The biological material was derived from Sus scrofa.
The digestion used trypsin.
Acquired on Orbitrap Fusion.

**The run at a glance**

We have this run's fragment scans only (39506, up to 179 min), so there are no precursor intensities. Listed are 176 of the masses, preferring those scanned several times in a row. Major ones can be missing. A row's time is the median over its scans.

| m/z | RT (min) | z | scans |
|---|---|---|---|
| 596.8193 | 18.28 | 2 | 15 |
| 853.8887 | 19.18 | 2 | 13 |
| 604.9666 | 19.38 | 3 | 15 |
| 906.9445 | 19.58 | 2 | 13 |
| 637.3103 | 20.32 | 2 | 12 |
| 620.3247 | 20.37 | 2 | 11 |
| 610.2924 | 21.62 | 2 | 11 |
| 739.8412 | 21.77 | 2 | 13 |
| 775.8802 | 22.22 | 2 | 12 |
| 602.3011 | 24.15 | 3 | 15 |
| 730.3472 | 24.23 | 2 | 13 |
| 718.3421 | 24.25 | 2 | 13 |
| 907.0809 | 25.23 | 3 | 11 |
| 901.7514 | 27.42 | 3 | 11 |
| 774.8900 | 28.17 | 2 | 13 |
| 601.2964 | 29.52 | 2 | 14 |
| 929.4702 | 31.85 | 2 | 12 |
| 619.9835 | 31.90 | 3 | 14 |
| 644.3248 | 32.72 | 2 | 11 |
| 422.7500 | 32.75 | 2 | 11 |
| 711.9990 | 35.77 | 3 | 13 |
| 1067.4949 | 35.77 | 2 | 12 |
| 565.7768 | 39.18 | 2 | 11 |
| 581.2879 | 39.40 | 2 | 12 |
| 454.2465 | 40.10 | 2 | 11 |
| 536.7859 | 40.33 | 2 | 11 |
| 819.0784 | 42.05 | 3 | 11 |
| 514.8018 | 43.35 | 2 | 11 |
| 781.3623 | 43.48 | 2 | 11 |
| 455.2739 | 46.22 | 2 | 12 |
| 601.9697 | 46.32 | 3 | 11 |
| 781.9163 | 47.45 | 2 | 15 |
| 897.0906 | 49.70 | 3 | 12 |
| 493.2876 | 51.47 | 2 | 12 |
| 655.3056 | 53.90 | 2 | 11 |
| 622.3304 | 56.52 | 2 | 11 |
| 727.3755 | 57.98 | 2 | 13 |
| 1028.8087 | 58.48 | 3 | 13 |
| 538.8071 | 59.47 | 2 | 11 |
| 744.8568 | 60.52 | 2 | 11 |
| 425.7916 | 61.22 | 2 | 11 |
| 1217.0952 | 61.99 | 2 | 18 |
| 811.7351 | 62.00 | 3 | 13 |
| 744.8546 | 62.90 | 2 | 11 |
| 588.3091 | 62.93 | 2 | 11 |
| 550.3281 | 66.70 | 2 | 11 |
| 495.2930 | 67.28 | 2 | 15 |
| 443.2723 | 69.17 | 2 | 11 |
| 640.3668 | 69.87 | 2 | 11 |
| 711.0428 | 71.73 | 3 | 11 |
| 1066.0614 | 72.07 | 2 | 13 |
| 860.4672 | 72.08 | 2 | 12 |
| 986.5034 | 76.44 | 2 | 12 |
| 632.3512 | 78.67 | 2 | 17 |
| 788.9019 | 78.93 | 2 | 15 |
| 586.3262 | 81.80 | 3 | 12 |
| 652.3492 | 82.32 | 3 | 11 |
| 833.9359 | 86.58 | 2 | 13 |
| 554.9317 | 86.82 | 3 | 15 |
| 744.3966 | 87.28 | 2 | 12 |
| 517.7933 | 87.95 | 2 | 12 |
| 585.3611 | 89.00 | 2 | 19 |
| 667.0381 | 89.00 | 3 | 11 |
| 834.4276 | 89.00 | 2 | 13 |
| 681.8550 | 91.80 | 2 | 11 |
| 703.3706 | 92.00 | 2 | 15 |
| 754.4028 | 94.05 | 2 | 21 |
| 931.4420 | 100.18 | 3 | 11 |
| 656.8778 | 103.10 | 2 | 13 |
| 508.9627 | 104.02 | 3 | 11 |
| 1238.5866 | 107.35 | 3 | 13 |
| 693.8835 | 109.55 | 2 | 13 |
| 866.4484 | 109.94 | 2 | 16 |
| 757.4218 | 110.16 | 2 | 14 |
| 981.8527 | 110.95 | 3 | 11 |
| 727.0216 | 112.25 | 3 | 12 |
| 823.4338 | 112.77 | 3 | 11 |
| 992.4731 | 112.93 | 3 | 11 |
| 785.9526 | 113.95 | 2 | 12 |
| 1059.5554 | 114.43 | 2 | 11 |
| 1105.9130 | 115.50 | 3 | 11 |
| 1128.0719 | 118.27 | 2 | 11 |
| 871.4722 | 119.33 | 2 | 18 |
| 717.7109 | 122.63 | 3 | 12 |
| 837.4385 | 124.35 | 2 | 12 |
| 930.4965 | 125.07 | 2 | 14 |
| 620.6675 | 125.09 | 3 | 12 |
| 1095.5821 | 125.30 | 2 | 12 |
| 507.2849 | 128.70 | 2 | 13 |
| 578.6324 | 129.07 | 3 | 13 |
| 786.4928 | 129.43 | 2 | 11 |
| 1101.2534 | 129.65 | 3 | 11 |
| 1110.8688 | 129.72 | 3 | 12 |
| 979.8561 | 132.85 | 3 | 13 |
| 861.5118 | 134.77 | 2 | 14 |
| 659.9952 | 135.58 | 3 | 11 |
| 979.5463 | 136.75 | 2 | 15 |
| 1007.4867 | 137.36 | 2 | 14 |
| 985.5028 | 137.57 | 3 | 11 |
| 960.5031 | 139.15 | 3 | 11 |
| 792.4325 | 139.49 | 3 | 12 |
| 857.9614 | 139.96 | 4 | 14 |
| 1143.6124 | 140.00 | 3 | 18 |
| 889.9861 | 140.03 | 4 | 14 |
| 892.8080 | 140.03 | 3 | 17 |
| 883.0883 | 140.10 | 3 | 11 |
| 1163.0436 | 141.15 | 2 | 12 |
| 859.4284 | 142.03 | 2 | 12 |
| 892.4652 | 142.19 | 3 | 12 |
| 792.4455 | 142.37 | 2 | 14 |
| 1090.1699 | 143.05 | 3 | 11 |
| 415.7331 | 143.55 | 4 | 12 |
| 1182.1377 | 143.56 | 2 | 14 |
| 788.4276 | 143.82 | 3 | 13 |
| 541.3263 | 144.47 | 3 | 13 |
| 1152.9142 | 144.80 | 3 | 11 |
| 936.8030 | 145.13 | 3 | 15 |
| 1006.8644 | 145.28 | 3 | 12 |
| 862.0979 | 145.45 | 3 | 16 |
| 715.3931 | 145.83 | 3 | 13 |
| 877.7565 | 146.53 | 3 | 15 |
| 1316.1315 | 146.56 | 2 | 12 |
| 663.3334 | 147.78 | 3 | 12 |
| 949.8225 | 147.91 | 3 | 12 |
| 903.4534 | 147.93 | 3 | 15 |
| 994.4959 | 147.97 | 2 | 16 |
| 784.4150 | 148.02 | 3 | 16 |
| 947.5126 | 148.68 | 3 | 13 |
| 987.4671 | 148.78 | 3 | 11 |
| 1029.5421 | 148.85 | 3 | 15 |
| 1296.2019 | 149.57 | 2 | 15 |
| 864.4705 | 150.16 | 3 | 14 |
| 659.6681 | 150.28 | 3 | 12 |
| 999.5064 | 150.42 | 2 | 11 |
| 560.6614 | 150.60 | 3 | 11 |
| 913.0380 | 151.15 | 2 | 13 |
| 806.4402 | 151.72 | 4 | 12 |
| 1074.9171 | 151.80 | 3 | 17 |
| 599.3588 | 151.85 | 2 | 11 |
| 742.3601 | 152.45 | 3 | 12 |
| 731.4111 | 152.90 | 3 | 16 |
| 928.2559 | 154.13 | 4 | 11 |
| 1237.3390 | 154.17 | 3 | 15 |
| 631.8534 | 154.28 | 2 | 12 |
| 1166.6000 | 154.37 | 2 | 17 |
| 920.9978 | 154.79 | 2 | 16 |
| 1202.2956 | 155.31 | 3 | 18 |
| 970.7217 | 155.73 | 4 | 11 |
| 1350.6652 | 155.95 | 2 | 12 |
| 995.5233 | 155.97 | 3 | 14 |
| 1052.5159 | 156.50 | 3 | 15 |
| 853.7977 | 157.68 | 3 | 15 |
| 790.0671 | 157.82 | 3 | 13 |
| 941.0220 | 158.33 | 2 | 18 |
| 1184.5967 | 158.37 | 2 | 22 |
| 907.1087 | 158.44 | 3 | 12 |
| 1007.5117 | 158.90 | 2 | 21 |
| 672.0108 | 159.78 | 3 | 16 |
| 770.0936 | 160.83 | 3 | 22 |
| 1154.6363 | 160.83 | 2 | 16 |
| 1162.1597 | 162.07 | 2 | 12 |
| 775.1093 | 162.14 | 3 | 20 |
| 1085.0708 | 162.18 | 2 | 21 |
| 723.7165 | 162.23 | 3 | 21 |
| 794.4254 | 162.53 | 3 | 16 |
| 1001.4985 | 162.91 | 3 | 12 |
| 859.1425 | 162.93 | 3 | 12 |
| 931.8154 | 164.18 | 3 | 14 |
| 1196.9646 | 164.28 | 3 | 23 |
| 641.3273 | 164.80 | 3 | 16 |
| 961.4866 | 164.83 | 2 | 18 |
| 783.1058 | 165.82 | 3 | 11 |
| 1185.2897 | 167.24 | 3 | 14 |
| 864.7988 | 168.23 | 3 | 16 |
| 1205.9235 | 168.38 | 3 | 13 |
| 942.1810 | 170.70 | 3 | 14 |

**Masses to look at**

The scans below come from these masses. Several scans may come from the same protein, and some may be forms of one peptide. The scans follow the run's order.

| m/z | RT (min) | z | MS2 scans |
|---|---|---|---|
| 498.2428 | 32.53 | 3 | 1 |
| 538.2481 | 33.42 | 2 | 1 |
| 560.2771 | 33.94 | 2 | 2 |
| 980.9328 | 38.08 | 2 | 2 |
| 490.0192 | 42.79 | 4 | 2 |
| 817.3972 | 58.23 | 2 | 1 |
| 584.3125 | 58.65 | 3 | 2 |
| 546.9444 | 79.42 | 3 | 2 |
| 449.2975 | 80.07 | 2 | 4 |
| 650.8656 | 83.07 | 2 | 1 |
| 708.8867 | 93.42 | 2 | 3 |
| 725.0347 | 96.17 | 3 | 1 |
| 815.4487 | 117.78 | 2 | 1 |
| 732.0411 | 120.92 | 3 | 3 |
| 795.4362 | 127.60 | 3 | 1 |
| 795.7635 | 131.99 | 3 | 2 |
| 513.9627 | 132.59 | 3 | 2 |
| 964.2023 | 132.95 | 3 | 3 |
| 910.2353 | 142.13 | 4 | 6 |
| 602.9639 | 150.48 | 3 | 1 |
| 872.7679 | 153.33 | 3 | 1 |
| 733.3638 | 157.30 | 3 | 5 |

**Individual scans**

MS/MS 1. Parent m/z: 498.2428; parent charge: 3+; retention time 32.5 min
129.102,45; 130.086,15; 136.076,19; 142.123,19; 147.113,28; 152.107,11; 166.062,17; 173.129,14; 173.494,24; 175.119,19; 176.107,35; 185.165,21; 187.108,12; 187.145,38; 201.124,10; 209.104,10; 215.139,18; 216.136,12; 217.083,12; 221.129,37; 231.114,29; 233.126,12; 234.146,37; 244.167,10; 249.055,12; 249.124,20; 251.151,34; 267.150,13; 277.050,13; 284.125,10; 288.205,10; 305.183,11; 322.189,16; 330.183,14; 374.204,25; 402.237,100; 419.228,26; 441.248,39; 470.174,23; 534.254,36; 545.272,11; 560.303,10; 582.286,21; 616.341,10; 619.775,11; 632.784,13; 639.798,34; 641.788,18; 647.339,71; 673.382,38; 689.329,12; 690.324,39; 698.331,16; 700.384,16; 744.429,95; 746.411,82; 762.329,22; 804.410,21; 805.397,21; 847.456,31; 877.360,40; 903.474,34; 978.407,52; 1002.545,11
Peak annotations:
y1-H2O	129.102
y1-NH3	130.086
y1	147.113
a2	187.145
b2	215.139
y2-H2O	216.136
y2	234.146
internal DPA	284.125
y3	305.183
y4	402.237
y10++	582.286
y11++	639.798
b6	689.329
y12++	690.324
y7	804.410
y8	903.474
y9	1002.545
Best match: LTDC(cm)VVMRDPASK
Match probability: 0.99
Source protein: Heterogeneous nuclear ribonucleoproteins A2/B1 (HNRNPA2B1, A0A8D1R1L4)

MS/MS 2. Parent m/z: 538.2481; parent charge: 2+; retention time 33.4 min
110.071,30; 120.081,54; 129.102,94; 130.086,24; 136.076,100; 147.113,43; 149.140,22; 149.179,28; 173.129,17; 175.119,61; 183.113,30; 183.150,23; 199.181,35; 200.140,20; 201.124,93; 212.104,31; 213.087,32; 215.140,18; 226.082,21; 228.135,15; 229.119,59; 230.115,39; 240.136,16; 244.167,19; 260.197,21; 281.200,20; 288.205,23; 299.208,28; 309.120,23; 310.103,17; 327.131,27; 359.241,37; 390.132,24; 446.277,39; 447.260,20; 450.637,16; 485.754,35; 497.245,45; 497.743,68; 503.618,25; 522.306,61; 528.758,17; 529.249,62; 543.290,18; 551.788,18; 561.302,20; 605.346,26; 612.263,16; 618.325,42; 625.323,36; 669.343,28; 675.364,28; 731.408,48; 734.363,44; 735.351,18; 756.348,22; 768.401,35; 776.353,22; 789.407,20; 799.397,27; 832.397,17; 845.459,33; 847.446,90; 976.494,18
Peak annotations:
Imm-Y	136.076
y1	175.119
b2-H2O	226.082
y2	288.205
y3	359.241
b3-NH3	390.132
y4	522.306
precursor-H2O++	529.249
y5-CH4SO	605.346
y5	669.343
Best match: QDYM(ox)YALR
Match probability: 0.99
Source protein: NADH dehydrogenase [ubiquinone] 1 subunit C2 (NDUFC2, A0A4X1UCN9)

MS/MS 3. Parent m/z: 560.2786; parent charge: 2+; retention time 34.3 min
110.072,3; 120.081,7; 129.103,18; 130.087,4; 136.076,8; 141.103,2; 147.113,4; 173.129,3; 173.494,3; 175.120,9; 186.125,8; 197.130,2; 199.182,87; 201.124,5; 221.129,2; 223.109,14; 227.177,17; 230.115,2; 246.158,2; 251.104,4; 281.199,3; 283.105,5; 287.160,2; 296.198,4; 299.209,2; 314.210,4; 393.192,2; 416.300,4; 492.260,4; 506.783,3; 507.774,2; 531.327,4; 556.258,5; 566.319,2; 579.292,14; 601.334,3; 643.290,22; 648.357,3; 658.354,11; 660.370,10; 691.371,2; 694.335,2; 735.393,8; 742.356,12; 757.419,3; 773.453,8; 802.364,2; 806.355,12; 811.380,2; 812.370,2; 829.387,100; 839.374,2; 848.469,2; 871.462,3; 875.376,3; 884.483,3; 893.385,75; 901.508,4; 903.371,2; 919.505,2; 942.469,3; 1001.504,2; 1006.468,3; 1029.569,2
Peak annotations:
Imm-Y	136.076
internal IS-CO	173.129
y1	175.120
a2	199.182
internal IS	201.124
internal SY-CO	223.109
b2	227.177
y2	246.158
internal SY	251.104
b3-H2O	296.198
b3	314.210
y3	393.192
y4-CH4SO	492.260
y4	556.258
y5-CH4SO	579.292
y5	643.290
y6-CH4SO	742.356
y6	806.355
y7-CH4SO	829.387
y7-H2O	875.376
y7	893.385
y8-CH4SO	942.469
y8	1006.468
Best match: LISYSYM(ox)AR
Match probability: 0.99
Source protein: Epoxide hydrolase 1 (EPHX1, P79381)
Probably mixed in: GKLSYTQQLEDLKR, 3+, precursor 560.31. Ions: b2 186.125, b3 299.209, y3 416.300, y4 531.327, y5 660.370, y6 773.453, y8 1029.569

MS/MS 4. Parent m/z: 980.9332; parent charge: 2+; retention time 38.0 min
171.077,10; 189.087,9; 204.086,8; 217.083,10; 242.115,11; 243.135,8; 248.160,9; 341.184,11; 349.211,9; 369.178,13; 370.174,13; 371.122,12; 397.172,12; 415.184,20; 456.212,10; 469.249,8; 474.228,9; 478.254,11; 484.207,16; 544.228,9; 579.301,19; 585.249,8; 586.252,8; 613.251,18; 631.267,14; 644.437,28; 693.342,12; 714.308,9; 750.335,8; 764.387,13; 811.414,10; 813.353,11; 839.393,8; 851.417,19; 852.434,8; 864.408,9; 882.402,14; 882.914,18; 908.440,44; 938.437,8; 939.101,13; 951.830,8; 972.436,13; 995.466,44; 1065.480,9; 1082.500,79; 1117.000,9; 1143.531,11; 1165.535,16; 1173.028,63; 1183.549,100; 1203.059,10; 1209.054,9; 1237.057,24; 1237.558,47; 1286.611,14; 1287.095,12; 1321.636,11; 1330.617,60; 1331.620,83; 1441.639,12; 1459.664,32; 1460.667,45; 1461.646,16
Peak annotations: -
Best match: no confident match

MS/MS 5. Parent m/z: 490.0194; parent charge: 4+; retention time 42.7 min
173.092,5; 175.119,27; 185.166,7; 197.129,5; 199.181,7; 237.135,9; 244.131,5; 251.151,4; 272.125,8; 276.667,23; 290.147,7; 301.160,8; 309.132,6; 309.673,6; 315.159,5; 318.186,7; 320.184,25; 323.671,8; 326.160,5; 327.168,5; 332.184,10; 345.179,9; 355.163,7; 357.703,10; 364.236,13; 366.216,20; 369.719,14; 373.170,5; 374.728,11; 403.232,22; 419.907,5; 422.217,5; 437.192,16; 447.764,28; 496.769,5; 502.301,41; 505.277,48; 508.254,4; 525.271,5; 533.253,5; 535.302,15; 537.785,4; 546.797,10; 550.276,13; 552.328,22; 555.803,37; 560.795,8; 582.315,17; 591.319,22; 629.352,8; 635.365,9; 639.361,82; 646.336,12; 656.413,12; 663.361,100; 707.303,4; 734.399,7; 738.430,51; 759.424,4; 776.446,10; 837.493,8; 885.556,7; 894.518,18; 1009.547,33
Peak annotations:
internal AT	173.092
y1	175.119
a2	199.181
internal VH	237.135
internal IH	251.151
internal N(deam)GV	272.125
y2	290.147
internal HGN	309.132
y5++	320.184
b6-NH3++	323.671
b6++	332.184
b3	364.236
y6++	369.719
y3	403.232
internal IHGN	422.217
internal HGNQ	437.192
y8++	447.764
y9-NH3++	496.769
y4	502.301
y9++	505.277
b5	535.302
y10-H2O++	546.797
y10++	555.803
b11++	560.795
y11-H2O++	582.315
y11++	591.319
a6	635.365
y5	639.361
b6-NH3	646.336
b6	663.361
y6	738.430
b7-NH3	759.424
b7	776.446
y7	837.493
y8	894.518
y9	1009.547
Best match: IIHGNQIATN(deam)GVVHVIDR
Match probability: 0.99
Source protein: Periostin (A0A480MR98)

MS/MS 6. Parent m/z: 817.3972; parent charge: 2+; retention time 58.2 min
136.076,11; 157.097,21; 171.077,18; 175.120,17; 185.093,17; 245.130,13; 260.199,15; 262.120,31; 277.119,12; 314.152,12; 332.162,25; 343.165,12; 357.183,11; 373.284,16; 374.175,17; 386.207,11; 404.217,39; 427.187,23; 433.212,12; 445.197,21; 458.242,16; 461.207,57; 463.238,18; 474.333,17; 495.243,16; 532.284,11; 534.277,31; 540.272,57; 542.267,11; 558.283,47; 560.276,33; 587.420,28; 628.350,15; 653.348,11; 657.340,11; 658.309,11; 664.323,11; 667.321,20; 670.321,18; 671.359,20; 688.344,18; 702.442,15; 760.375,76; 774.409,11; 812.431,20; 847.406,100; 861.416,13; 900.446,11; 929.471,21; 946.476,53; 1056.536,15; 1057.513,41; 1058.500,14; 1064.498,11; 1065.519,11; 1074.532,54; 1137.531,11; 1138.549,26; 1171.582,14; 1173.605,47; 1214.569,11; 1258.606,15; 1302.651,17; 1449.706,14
Peak annotations:
a2	157.097
b2	185.093
internal PF	245.130
internal FE	277.119
b3-H2O	314.152
b3	332.162
internal PFE	374.175
a4	433.212
b4	461.207
y4	463.238
a5	532.284
y5	534.277
b5-H2O	542.267
b5	560.276
b6-H2O	670.321
b6	688.344
y7	760.375
y8	847.406
y9	946.476
y10-H2O	1056.536
y10-NH3	1057.513
y10	1074.532
b11	1171.582
y11	1173.605
y12	1302.651
y13	1449.706
Best match: SPFEVQVSPEAGMQK
Match probability: 0.99
Source protein: Filamin C (FLNC, A0A8D0QL10)

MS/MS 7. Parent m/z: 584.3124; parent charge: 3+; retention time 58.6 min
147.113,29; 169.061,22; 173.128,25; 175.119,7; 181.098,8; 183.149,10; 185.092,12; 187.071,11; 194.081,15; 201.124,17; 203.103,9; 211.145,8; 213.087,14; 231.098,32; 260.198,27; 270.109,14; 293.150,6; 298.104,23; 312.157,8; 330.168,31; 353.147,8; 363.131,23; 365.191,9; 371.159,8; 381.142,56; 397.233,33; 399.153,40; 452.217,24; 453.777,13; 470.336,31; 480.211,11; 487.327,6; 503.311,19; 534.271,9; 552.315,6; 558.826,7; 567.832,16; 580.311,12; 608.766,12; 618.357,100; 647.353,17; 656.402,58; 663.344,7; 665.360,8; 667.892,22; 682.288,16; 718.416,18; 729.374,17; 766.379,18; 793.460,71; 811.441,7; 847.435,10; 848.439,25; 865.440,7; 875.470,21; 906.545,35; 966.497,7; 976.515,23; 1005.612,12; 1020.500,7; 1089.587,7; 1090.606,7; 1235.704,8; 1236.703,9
Peak annotations:
y1	147.113
b2-H2O	169.061
internal TV-CO	173.128
internal PI-CO	183.149
b2	187.071
internal TV	201.124
internal ET-CO	203.103
internal PI	211.145
internal ET-H2O	213.087
internal ET	231.098
y2	260.198
b3-H2O	298.104
internal ETV-H2O	312.157
internal ETV	330.168
y7++	397.233
b4-H2O	399.153
y8++	453.777
y4	470.336
y9++	503.311
y10-H2O++	558.826
y10++	567.832
y11++	618.357
y6	656.402
y12++	667.892
y13++	718.416
y7	793.460
y15++	811.441
y8	906.545
y9	1005.612
y11	1235.704
y11 isotope	1236.703
Best match: EGETVTEVIHGEPIIK
Match probability: 0.99
Source protein: Periostin (A0A480MR98)

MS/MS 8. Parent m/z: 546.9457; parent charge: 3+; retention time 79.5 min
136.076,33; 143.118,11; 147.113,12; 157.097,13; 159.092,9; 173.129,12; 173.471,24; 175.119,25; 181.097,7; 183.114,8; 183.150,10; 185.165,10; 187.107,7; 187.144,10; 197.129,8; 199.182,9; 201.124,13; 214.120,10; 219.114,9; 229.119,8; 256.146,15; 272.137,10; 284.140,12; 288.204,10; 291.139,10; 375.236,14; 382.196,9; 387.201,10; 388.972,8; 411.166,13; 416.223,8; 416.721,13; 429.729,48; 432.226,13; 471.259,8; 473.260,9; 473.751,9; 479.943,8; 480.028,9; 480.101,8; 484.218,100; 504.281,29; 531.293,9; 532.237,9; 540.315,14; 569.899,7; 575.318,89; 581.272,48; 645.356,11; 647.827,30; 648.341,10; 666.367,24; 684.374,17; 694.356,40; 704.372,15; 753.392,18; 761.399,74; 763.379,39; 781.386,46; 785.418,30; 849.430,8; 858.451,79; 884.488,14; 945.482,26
Peak annotations:
Imm-W	159.092
internal LS-CO	173.129
y1	175.119
internal LS-H2O	183.114
internal LS	201.124
internal PW-CO	256.146
b2	272.137
internal PW	284.140
b5++	291.139
y3	375.236
b7-H2O++	382.196
y7++	429.729
b4	484.218
y4	504.281
y5	575.318
b5	581.272
b6	694.356
a7	753.392
y6	761.399
b7-H2O	763.379
b7	781.386
y7	858.451
y8	945.482
Best match: DRPDPLSPWAELSR
Match probability: 0.99
Source protein: PBX homeobox interacting protein 1 (PBXIP1, A0A8D1LQX8)

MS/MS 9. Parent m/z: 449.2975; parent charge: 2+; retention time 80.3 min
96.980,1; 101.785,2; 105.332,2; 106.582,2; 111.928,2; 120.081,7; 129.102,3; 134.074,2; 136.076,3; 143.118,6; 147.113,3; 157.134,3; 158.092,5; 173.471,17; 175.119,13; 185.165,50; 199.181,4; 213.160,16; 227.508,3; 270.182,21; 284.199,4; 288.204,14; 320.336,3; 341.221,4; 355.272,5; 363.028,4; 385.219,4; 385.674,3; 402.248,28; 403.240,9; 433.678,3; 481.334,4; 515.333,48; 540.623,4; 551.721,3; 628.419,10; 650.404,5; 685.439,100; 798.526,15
Peak annotations:
y1-NH3	158.092
y1	175.119
a2	185.165
b2	213.160
b3	270.182
internal LGI	284.199
internal GILG	341.221
y4-NH3	385.219
y4	402.248
y5	515.333
y6	628.419
y7	685.439
y8	798.526
Best match: VLGILGLGR
Match probability: 0.99
Source protein: D-3-phosphoglycerate dehydrogenase (PHGDH, A5GFY8)

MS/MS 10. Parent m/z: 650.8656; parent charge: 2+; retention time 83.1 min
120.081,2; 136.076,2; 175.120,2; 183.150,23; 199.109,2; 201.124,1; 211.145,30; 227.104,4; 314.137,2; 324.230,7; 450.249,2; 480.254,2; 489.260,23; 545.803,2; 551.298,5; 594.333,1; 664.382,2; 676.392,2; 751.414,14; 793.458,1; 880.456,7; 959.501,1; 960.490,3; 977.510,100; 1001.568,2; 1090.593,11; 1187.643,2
Peak annotations:
Imm-F	120.081
y1	175.120
a2	183.150
internal PE-CO	199.109
internal SI	201.124
b2	211.145
internal PE	227.104
internal PES	314.137
b3	324.230
y4	450.249
y9-H2O++	480.254
y9++	489.260
y10++	545.803
y5	551.298
y11++	594.333
y6	664.382
y7	751.414
y8	880.456
y9-H2O	959.501
y9-NH3	960.490
y9	977.510
y10	1090.593
y11	1187.643
Best match: LPIPESITGFAR
Match probability: 0.99
Source protein: CDGSH iron-sulfur domain-containing protein 2 (CISD2, F1S108)

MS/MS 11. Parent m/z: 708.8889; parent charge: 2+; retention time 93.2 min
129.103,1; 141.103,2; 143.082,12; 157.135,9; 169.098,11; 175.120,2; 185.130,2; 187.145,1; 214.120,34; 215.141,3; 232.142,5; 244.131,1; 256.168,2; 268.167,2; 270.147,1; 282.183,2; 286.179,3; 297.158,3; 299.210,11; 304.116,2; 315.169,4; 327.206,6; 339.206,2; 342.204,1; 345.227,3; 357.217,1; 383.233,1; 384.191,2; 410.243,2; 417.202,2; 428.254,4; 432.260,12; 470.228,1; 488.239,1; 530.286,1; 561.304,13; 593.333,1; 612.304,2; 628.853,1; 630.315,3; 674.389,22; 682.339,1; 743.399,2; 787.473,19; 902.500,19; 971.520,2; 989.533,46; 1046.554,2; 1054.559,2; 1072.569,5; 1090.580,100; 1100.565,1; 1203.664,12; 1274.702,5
Peak annotations:
b2	143.082
internal AI-CO	157.135
y1	175.120
internal AI	185.130
internal IT-CO	187.145
b3	214.120
internal IT	215.141
y2	232.142
internal AAI	256.168
internal AIT-H2O	268.167
internal AIT	286.179
a4	299.210
internal TSD	304.116
b4	327.206
internal DIL	342.204
y3	345.227
internal AAIT	357.217
b5-H2O	410.243
internal ITSD	417.202
b5	428.254
y4	432.260
y5	561.304
y11-H2O++	593.333
b7-H2O	612.304
y12-H2O++	628.853
b7	630.315
y6	674.389
b8	743.399
y7	787.473
y8	902.500
y9-H2O	971.520
y9	989.533
b11-H2O	1054.559
b11	1072.569
y10	1090.580
y11	1203.664
y12	1274.702
Best match: AAAITSDILESLGR
Match probability: 0.99
Source protein: Periostin (A0A480MR98)

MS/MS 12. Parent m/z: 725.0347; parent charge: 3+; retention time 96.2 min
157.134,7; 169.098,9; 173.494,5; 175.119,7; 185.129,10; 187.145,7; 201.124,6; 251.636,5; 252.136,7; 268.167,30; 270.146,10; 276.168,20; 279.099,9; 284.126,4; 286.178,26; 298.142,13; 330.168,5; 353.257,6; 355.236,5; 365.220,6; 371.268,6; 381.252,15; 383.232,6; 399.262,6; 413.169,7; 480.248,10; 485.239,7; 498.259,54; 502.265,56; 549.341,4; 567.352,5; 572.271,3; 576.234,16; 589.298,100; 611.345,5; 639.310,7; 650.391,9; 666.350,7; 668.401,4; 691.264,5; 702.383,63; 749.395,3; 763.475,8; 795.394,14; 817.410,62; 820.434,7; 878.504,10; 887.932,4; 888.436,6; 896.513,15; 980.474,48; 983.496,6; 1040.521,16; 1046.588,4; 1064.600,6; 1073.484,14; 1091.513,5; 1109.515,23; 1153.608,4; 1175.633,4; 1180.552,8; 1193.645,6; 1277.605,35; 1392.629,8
Peak annotations:
a2	157.134
internal PA	169.098
y1	175.119
b2	185.129
internal IS	201.124
y4++	251.636
internal PAT-H2O	252.136
b3-H2O	268.167
internal PAT	270.146
y2	276.168
internal YD	279.099
internal DPA	284.126
b3	286.178
internal PAE	298.142
internal TLD	330.168
a4	371.268
b4-H2O	381.252
internal ATLP	383.232
b4	399.262
internal DPAE	413.169
y4-NH3	485.239
internal PATLD	498.259
y4	502.265
b6-H2O	549.341
b6	567.352
y5-NH3	572.271
internal PAEYD	576.234
y5	589.298
y11++	639.310
b7-H2O	650.391
b7	668.401
y6	702.383
b8-H2O	763.475
y7	817.410
b9-H2O	878.504
y16++	887.932
y16++ isotope	888.436
b9	896.513
y8	980.474
b11-H2O	1046.588
b11	1064.600
y9-H2O	1091.513
y9	1109.515
b12-H2O	1175.633
y10	1180.552
b12	1193.645
y11	1277.605
y12	1392.629
Best match: LATLPATLDPAEYDISPETR
Match probability: 0.90
Source protein: NADH dehydrogenase [ubiquinone] 1 beta subcomplex subunit 4 (NDUFB4, A0A8D1I4J9)

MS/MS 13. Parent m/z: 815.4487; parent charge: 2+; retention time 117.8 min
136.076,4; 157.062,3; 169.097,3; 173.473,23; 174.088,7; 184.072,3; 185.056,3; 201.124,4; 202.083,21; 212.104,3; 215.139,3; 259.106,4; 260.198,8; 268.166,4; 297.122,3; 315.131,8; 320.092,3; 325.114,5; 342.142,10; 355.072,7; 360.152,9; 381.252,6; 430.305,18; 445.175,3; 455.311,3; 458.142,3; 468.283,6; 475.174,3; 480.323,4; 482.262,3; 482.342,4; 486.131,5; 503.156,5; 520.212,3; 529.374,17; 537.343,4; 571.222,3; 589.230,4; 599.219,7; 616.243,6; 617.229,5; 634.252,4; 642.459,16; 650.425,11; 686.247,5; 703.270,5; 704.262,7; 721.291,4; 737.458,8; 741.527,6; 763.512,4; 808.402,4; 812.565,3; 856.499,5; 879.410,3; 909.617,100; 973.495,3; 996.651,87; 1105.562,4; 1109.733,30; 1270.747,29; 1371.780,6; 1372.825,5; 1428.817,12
Peak annotations:
internal PA	169.097
a2	174.088
b2-H2O	184.072
b2-NH3	185.056
internal LS	201.124
b2	202.083
b3	259.106
y2	260.198
internal PAV	268.166
internal GTC(cm)	320.092
b4-H2O	342.142
b4	360.152
internal PAVI	381.252
y4	430.305
y9++	455.311
internal PAVIV	480.323
b5-H2O	503.156
y5	529.374
internal PAVIVG	537.343
b6-H2O	616.243
b6-NH3	617.229
b6	634.252
y6	642.459
b7-H2O	703.270
b7-NH3	704.262
b7	721.291
y7	741.527
y8	812.565
y9	909.617
y10	996.651
y11	1109.733
y12	1270.747
y14	1428.817
Best match: NSGTC(cm)LSPAVIVGLLK
Match probability: 0.99
Source protein: D-3-phosphoglycerate dehydrogenase (PHGDH, A5GFY8)

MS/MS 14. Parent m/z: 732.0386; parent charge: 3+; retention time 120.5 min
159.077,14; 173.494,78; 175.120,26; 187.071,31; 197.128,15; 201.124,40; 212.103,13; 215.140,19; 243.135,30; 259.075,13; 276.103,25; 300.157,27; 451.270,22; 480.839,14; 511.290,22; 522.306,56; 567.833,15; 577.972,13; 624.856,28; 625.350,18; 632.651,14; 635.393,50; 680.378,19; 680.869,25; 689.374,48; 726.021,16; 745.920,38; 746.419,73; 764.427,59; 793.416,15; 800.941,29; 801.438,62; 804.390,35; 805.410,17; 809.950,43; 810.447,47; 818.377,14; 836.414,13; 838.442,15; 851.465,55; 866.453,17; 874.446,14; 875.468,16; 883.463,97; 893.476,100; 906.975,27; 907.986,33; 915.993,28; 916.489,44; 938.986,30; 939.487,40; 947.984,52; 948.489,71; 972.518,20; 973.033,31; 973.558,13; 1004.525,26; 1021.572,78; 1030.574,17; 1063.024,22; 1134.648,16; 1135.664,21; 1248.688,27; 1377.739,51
Peak annotations:
a2	159.077
y1	175.120
b2	187.071
internal LE-CO	215.140
internal LE	243.135
internal M(ox)Q	276.103
b3	300.157
y3	451.270
y8++	511.290
y4	522.306
y9++	567.833
y10++	624.856
y5	635.393
y11-H2O++	680.378
y11-NH3++	680.869
y11++	689.374
y12++	745.920
y6-H2O	746.419
y6	764.427
y13-H2O++	800.941
y13-NH3++	801.438
y13++	809.950
y13++ isotope	810.447
y14-CH4SO++	851.465
y14-H2O++	874.446
y7-H2O	875.468
y14++	883.463
y7	893.476
y15-CH4SO++	915.993
y15-CH4SO++ isotope	916.489
y15-H2O++	938.986
y15-NH3++	939.487
y15++	947.984
y15++ isotope	948.489
y16++	1004.525
y8	1021.572
y9	1134.648
y10	1248.688
y11	1377.739
Best match: ADLEM(ox)QIENLKEELAYLR
Match probability: 0.99
Source protein: Keratin, type I cytoskeletal 17 (LOC100737113, A0A8D0RIM4) (or a close relative)

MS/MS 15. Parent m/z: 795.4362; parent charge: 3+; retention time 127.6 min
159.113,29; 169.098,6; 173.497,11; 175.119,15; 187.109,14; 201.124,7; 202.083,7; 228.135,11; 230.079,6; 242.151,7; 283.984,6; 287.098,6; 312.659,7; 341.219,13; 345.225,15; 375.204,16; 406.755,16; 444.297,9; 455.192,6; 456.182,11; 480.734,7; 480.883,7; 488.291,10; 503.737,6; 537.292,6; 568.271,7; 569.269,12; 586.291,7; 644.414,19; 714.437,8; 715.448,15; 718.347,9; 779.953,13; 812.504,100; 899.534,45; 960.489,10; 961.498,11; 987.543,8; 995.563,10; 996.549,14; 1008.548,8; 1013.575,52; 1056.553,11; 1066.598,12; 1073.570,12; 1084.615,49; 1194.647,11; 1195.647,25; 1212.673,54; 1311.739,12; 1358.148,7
Peak annotations:
a2	159.113
b2-H2O	169.098
y1	175.119
b2	187.109
internal SL	201.124
internal NS	202.083
internal VQ	228.135
internal DN	230.079
internal QL	242.151
internal DNG	287.098
internal VQL	341.219
y3	345.225
internal FVQ	375.204
y8++	406.755
y4	444.297
b5-H2O	455.192
internal IFVQ	488.291
b6-H2O	568.271
b6	586.291
y6	644.414
y7	715.448
y8	812.504
y9	899.534
b9	960.489
b9 isotope	961.498
y10-H2O	995.563
y10-NH3	996.549
y10	1013.575
b10-NH3	1056.553
y11-H2O	1066.598
b10	1073.570
y11	1084.615
y12-NH3	1195.647
y12	1212.673
y13	1311.739
Best match: SVDNGIFVQLVQANSPASLVGLR
Match probability: 0.99
Source protein: Syndecan binding protein (SDCBP, A0A8D1PT18)

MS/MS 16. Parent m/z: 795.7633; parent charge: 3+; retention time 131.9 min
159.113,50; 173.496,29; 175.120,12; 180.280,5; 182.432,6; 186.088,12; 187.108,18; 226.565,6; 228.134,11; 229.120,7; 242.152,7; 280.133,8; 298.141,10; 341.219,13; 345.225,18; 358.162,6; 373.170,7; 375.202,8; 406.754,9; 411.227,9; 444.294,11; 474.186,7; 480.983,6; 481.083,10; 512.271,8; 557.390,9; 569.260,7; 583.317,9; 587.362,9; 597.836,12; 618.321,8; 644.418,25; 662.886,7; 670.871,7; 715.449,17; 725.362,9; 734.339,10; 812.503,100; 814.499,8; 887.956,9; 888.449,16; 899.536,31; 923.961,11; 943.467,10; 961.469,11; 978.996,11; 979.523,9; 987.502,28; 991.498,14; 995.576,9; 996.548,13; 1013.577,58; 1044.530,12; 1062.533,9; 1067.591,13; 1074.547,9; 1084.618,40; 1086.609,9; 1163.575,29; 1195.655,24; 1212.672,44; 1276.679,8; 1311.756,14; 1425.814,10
Compared with scan 15, this peptide measures about 0.98 Da heavier. The peaks in common include that scan's y7, y8, y8++, y9, y10, y11, y12 and y13. Shifted by that mass: scan 15's b9 to 961.469, b10 to 1074.547.
Peak annotations:
a2	159.113
y1	175.120
internal AN	186.088
b2	187.108
internal VQ	228.134
internal QL	242.152
internal VQL	341.219
y3	345.225
internal FVQ	375.202
y8++	406.754
y4	444.294
b5	474.186
b6-H2O	569.260
y12-H2O++	597.836
y6	644.418
y7	715.449
b7	734.339
y8	812.503
y9	899.536
b9-H2O	943.467
b9	961.469
y10-H2O	995.576
y10-NH3	996.548
y10	1013.577
y11-NH3	1067.591
b10	1074.547
y11	1084.618
y12-NH3	1195.655
y12	1212.672
y13	1311.756
Best match: SVDN(deam)GIFVQLVQANSPASLVGLR
Match probability: 0.95
Source protein: Syndecan binding protein (SDCBP, A0A8D1PT18)

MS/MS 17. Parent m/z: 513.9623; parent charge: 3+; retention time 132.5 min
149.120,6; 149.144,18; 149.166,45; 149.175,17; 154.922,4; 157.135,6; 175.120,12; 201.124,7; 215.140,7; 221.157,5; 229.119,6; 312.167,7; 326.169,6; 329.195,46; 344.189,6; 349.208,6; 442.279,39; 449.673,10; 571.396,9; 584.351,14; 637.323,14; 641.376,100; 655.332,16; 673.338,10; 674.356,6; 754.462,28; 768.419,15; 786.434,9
Peak annotations:
y1	175.120
a2	201.124
internal TL	215.140
b2	229.119
y3-NH3	312.167
y3	329.195
y4	442.279
y6	584.351
y7	641.376
b6-H2O	655.332
b6	673.338
y8	754.462
b7-H2O	768.419
b7	786.434
Best match: LDTLTELLGAALGPR
Match probability: 0.99
Source protein: Intermediate conductance calcium-activated potassium channel protein 4 (KCNN4, A0A4X1W3A5)

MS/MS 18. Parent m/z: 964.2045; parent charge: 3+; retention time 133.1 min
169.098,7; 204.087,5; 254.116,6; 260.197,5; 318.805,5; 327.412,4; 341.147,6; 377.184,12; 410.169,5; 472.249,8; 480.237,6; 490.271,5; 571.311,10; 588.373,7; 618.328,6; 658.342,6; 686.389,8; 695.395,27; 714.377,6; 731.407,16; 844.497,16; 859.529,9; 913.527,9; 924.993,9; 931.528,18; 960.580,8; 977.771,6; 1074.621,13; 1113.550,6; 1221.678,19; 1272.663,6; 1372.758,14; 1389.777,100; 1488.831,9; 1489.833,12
Peak annotations:
internal PA	169.098
y2	260.197
b3	377.184
b4	490.271
internal PSSSIV	571.311
y5	588.373
b5	618.328
y13-H2O++	686.389
y13++	695.395
b6-NH3	714.377
b6	731.407
b7	844.497
y8	859.529
b8-H2O	913.527
b8	931.528
y9	960.580
y10	1074.621
y11	1221.678
b12-NH3	1272.663
y13-NH3	1372.758
y13	1389.777
y14	1488.831
y14 isotope	1489.833
Best match: TFQLQLLSPSSSIVPAFNTGTITQVIK
Match probability: 0.99
Source protein: AP-1 complex subunit gamma (AP1G1, A0A4X1SLQ9)

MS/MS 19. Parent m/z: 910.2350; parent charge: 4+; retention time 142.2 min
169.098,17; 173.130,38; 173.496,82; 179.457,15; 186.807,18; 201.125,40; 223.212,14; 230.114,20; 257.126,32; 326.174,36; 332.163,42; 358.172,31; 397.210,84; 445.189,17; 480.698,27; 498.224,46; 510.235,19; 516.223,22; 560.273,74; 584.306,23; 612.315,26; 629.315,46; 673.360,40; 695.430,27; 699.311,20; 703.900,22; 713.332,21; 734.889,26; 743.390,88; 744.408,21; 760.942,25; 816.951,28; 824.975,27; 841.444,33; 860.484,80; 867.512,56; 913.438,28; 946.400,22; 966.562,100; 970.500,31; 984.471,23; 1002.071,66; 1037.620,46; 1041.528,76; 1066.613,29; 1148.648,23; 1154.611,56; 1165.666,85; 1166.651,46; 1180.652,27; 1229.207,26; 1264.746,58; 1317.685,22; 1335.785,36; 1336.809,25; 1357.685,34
Peak annotations:
a2	173.130
b2	201.125
internal TQ	230.114
internal QQ	257.126
internal TQQ	358.172
b4	445.189
b5-H2O	498.224
b5	516.223
b6	629.315
y6	695.430
y14++	703.900
y15++	760.942
y16++	824.975
y17++	860.484
y8	867.512
b9-H2O	913.438
y9	966.562
b10-H2O	984.471
y20++	1002.071
y10	1037.620
y11-NH3	1148.648
y11	1165.666
y23++	1180.652
y12	1264.746
y13	1335.785
Best match: SLEDALSQSAYITQQAIVAQNAAVQAVTAHANILK
Match probability: 0.99
Source protein: MICOS complex subunit MIC60 (A0A481C5P1)

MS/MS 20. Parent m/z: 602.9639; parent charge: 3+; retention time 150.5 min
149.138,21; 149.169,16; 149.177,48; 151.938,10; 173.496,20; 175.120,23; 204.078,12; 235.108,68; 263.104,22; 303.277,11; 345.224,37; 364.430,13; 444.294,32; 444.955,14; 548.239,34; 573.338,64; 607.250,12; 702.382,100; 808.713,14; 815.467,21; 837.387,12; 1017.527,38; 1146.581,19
Peak annotations:
y1	175.120
a2	235.108
b2	263.104
y3	345.224
y4	444.294
b5	548.239
y5	573.338
y6	702.382
y7	815.467
y9	1017.527
y10	1146.581
Best match: DFVDALEDSLEEVAVR
Match probability: 0.99
Source protein: PBX homeobox interacting protein 1 (PBXIP1, A0A8D1LQX8)

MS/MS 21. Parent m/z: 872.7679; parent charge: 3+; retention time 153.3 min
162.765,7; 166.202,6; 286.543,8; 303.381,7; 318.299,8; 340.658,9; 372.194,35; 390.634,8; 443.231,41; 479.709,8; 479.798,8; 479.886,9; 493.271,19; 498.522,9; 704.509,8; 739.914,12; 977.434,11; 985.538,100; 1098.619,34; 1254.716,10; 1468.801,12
Peak annotations:
b3	372.194
b4	443.231
y9++	493.271
y9	985.538
y10	1098.619
y12	1254.716
Best match: (pyro)-QLFALSC(cm)TAEEQGVLPEDLSGVIR
Match probability: 0.60
Also possible: another sequence or form - 0.40
Source protein: Guanine nucleotide-binding protein G(i) subunit alpha-2 (GNAI2, Q06AS6), if the peptide is right

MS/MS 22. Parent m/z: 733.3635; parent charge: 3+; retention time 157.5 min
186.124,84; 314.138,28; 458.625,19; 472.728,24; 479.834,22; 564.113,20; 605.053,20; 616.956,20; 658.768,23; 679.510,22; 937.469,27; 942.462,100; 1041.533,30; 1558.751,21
Peak annotations: -
Best match: unknown

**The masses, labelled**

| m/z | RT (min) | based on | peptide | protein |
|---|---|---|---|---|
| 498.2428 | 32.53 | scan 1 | LTDC(cm)VVMRDPASK | HNRNPA2B1 |
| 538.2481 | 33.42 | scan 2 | QDYM(ox)YALR | NDUFC2 |
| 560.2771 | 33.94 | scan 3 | LISYSYM(ox)AR | EPHX1 |
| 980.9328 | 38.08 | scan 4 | no label | - |
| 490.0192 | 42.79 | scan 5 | IIHGNQIATN(deam)GVVHVIDR | Periostin (A0A480MR98) |
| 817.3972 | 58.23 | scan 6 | SPFEVQVSPEAGMQK | FLNC |
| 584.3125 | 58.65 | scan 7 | EGETVTEVIHGEPIIK | Periostin (A0A480MR98) |
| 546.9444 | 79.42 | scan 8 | DRPDPLSPWAELSR | PBXIP1 |
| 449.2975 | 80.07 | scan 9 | VLGILGLGR | PHGDH |
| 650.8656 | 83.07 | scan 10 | LPIPESITGFAR | CISD2 |
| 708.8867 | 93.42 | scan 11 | AAAITSDILESLGR | Periostin (A0A480MR98) |
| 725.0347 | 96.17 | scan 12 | LATLPATLDPAEYDISPETR | NDUFB4 |
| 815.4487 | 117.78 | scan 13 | NSGTC(cm)LSPAVIVGLLK | PHGDH |
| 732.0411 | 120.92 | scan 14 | ADLEM(ox)QIENLKEELAYLR | Keratin, type I cytoskeletal 17 (A0A8D0RIM4) (or a close relative) |
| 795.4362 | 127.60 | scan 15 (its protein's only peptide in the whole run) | SVDNGIFVQLVQANSPASLVGLR | SDCBP (rests on one peptide) |
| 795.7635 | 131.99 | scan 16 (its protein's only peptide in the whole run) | SVDN(deam)GIFVQLVQANSPASLVGLR | SDCBP (rests on one peptide) |
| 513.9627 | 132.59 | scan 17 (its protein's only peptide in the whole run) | LDTLTELLGAALGPR | KCNN4 (rests on one peptide) |
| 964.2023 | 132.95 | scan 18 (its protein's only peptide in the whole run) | TFQLQLLSPSSSIVPAFNTGTITQVIK | AP1G1 (rests on one peptide) |
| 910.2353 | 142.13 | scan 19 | SLEDALSQSAYITQQAIVAQNAAVQAVTAHANILK | MICOS complex subunit MIC60 (A0A481C5P1) |
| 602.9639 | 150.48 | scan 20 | DFVDALEDSLEEVAVR | PBXIP1 |
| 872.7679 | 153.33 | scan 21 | (pyro)-QLFALSC(cm)TAEEQGVLPEDLSGVIR (uncertain) | GNAI2, if the peptide is right |
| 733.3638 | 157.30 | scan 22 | no label | - |

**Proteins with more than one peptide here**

- Scans 5, 7 and 11: 3 peptides of Periostin (A0A480MR98). These scans cover residues 211-228, 252-265 and 716-731 of its 808 residues.
- Scans 8 and 20: 2 peptides of PBX homeobox interacting protein 1 (PBXIP1, A0A8D1LQX8). These scans cover residues 609-622 and 701-716 of its 770 residues.
- Scans 9 and 13: 2 peptides of D-3-phosphoglycerate dehydrogenase (PHGDH, A5GFY8). These scans cover residues 147-155 and 365-380 of its 533 residues.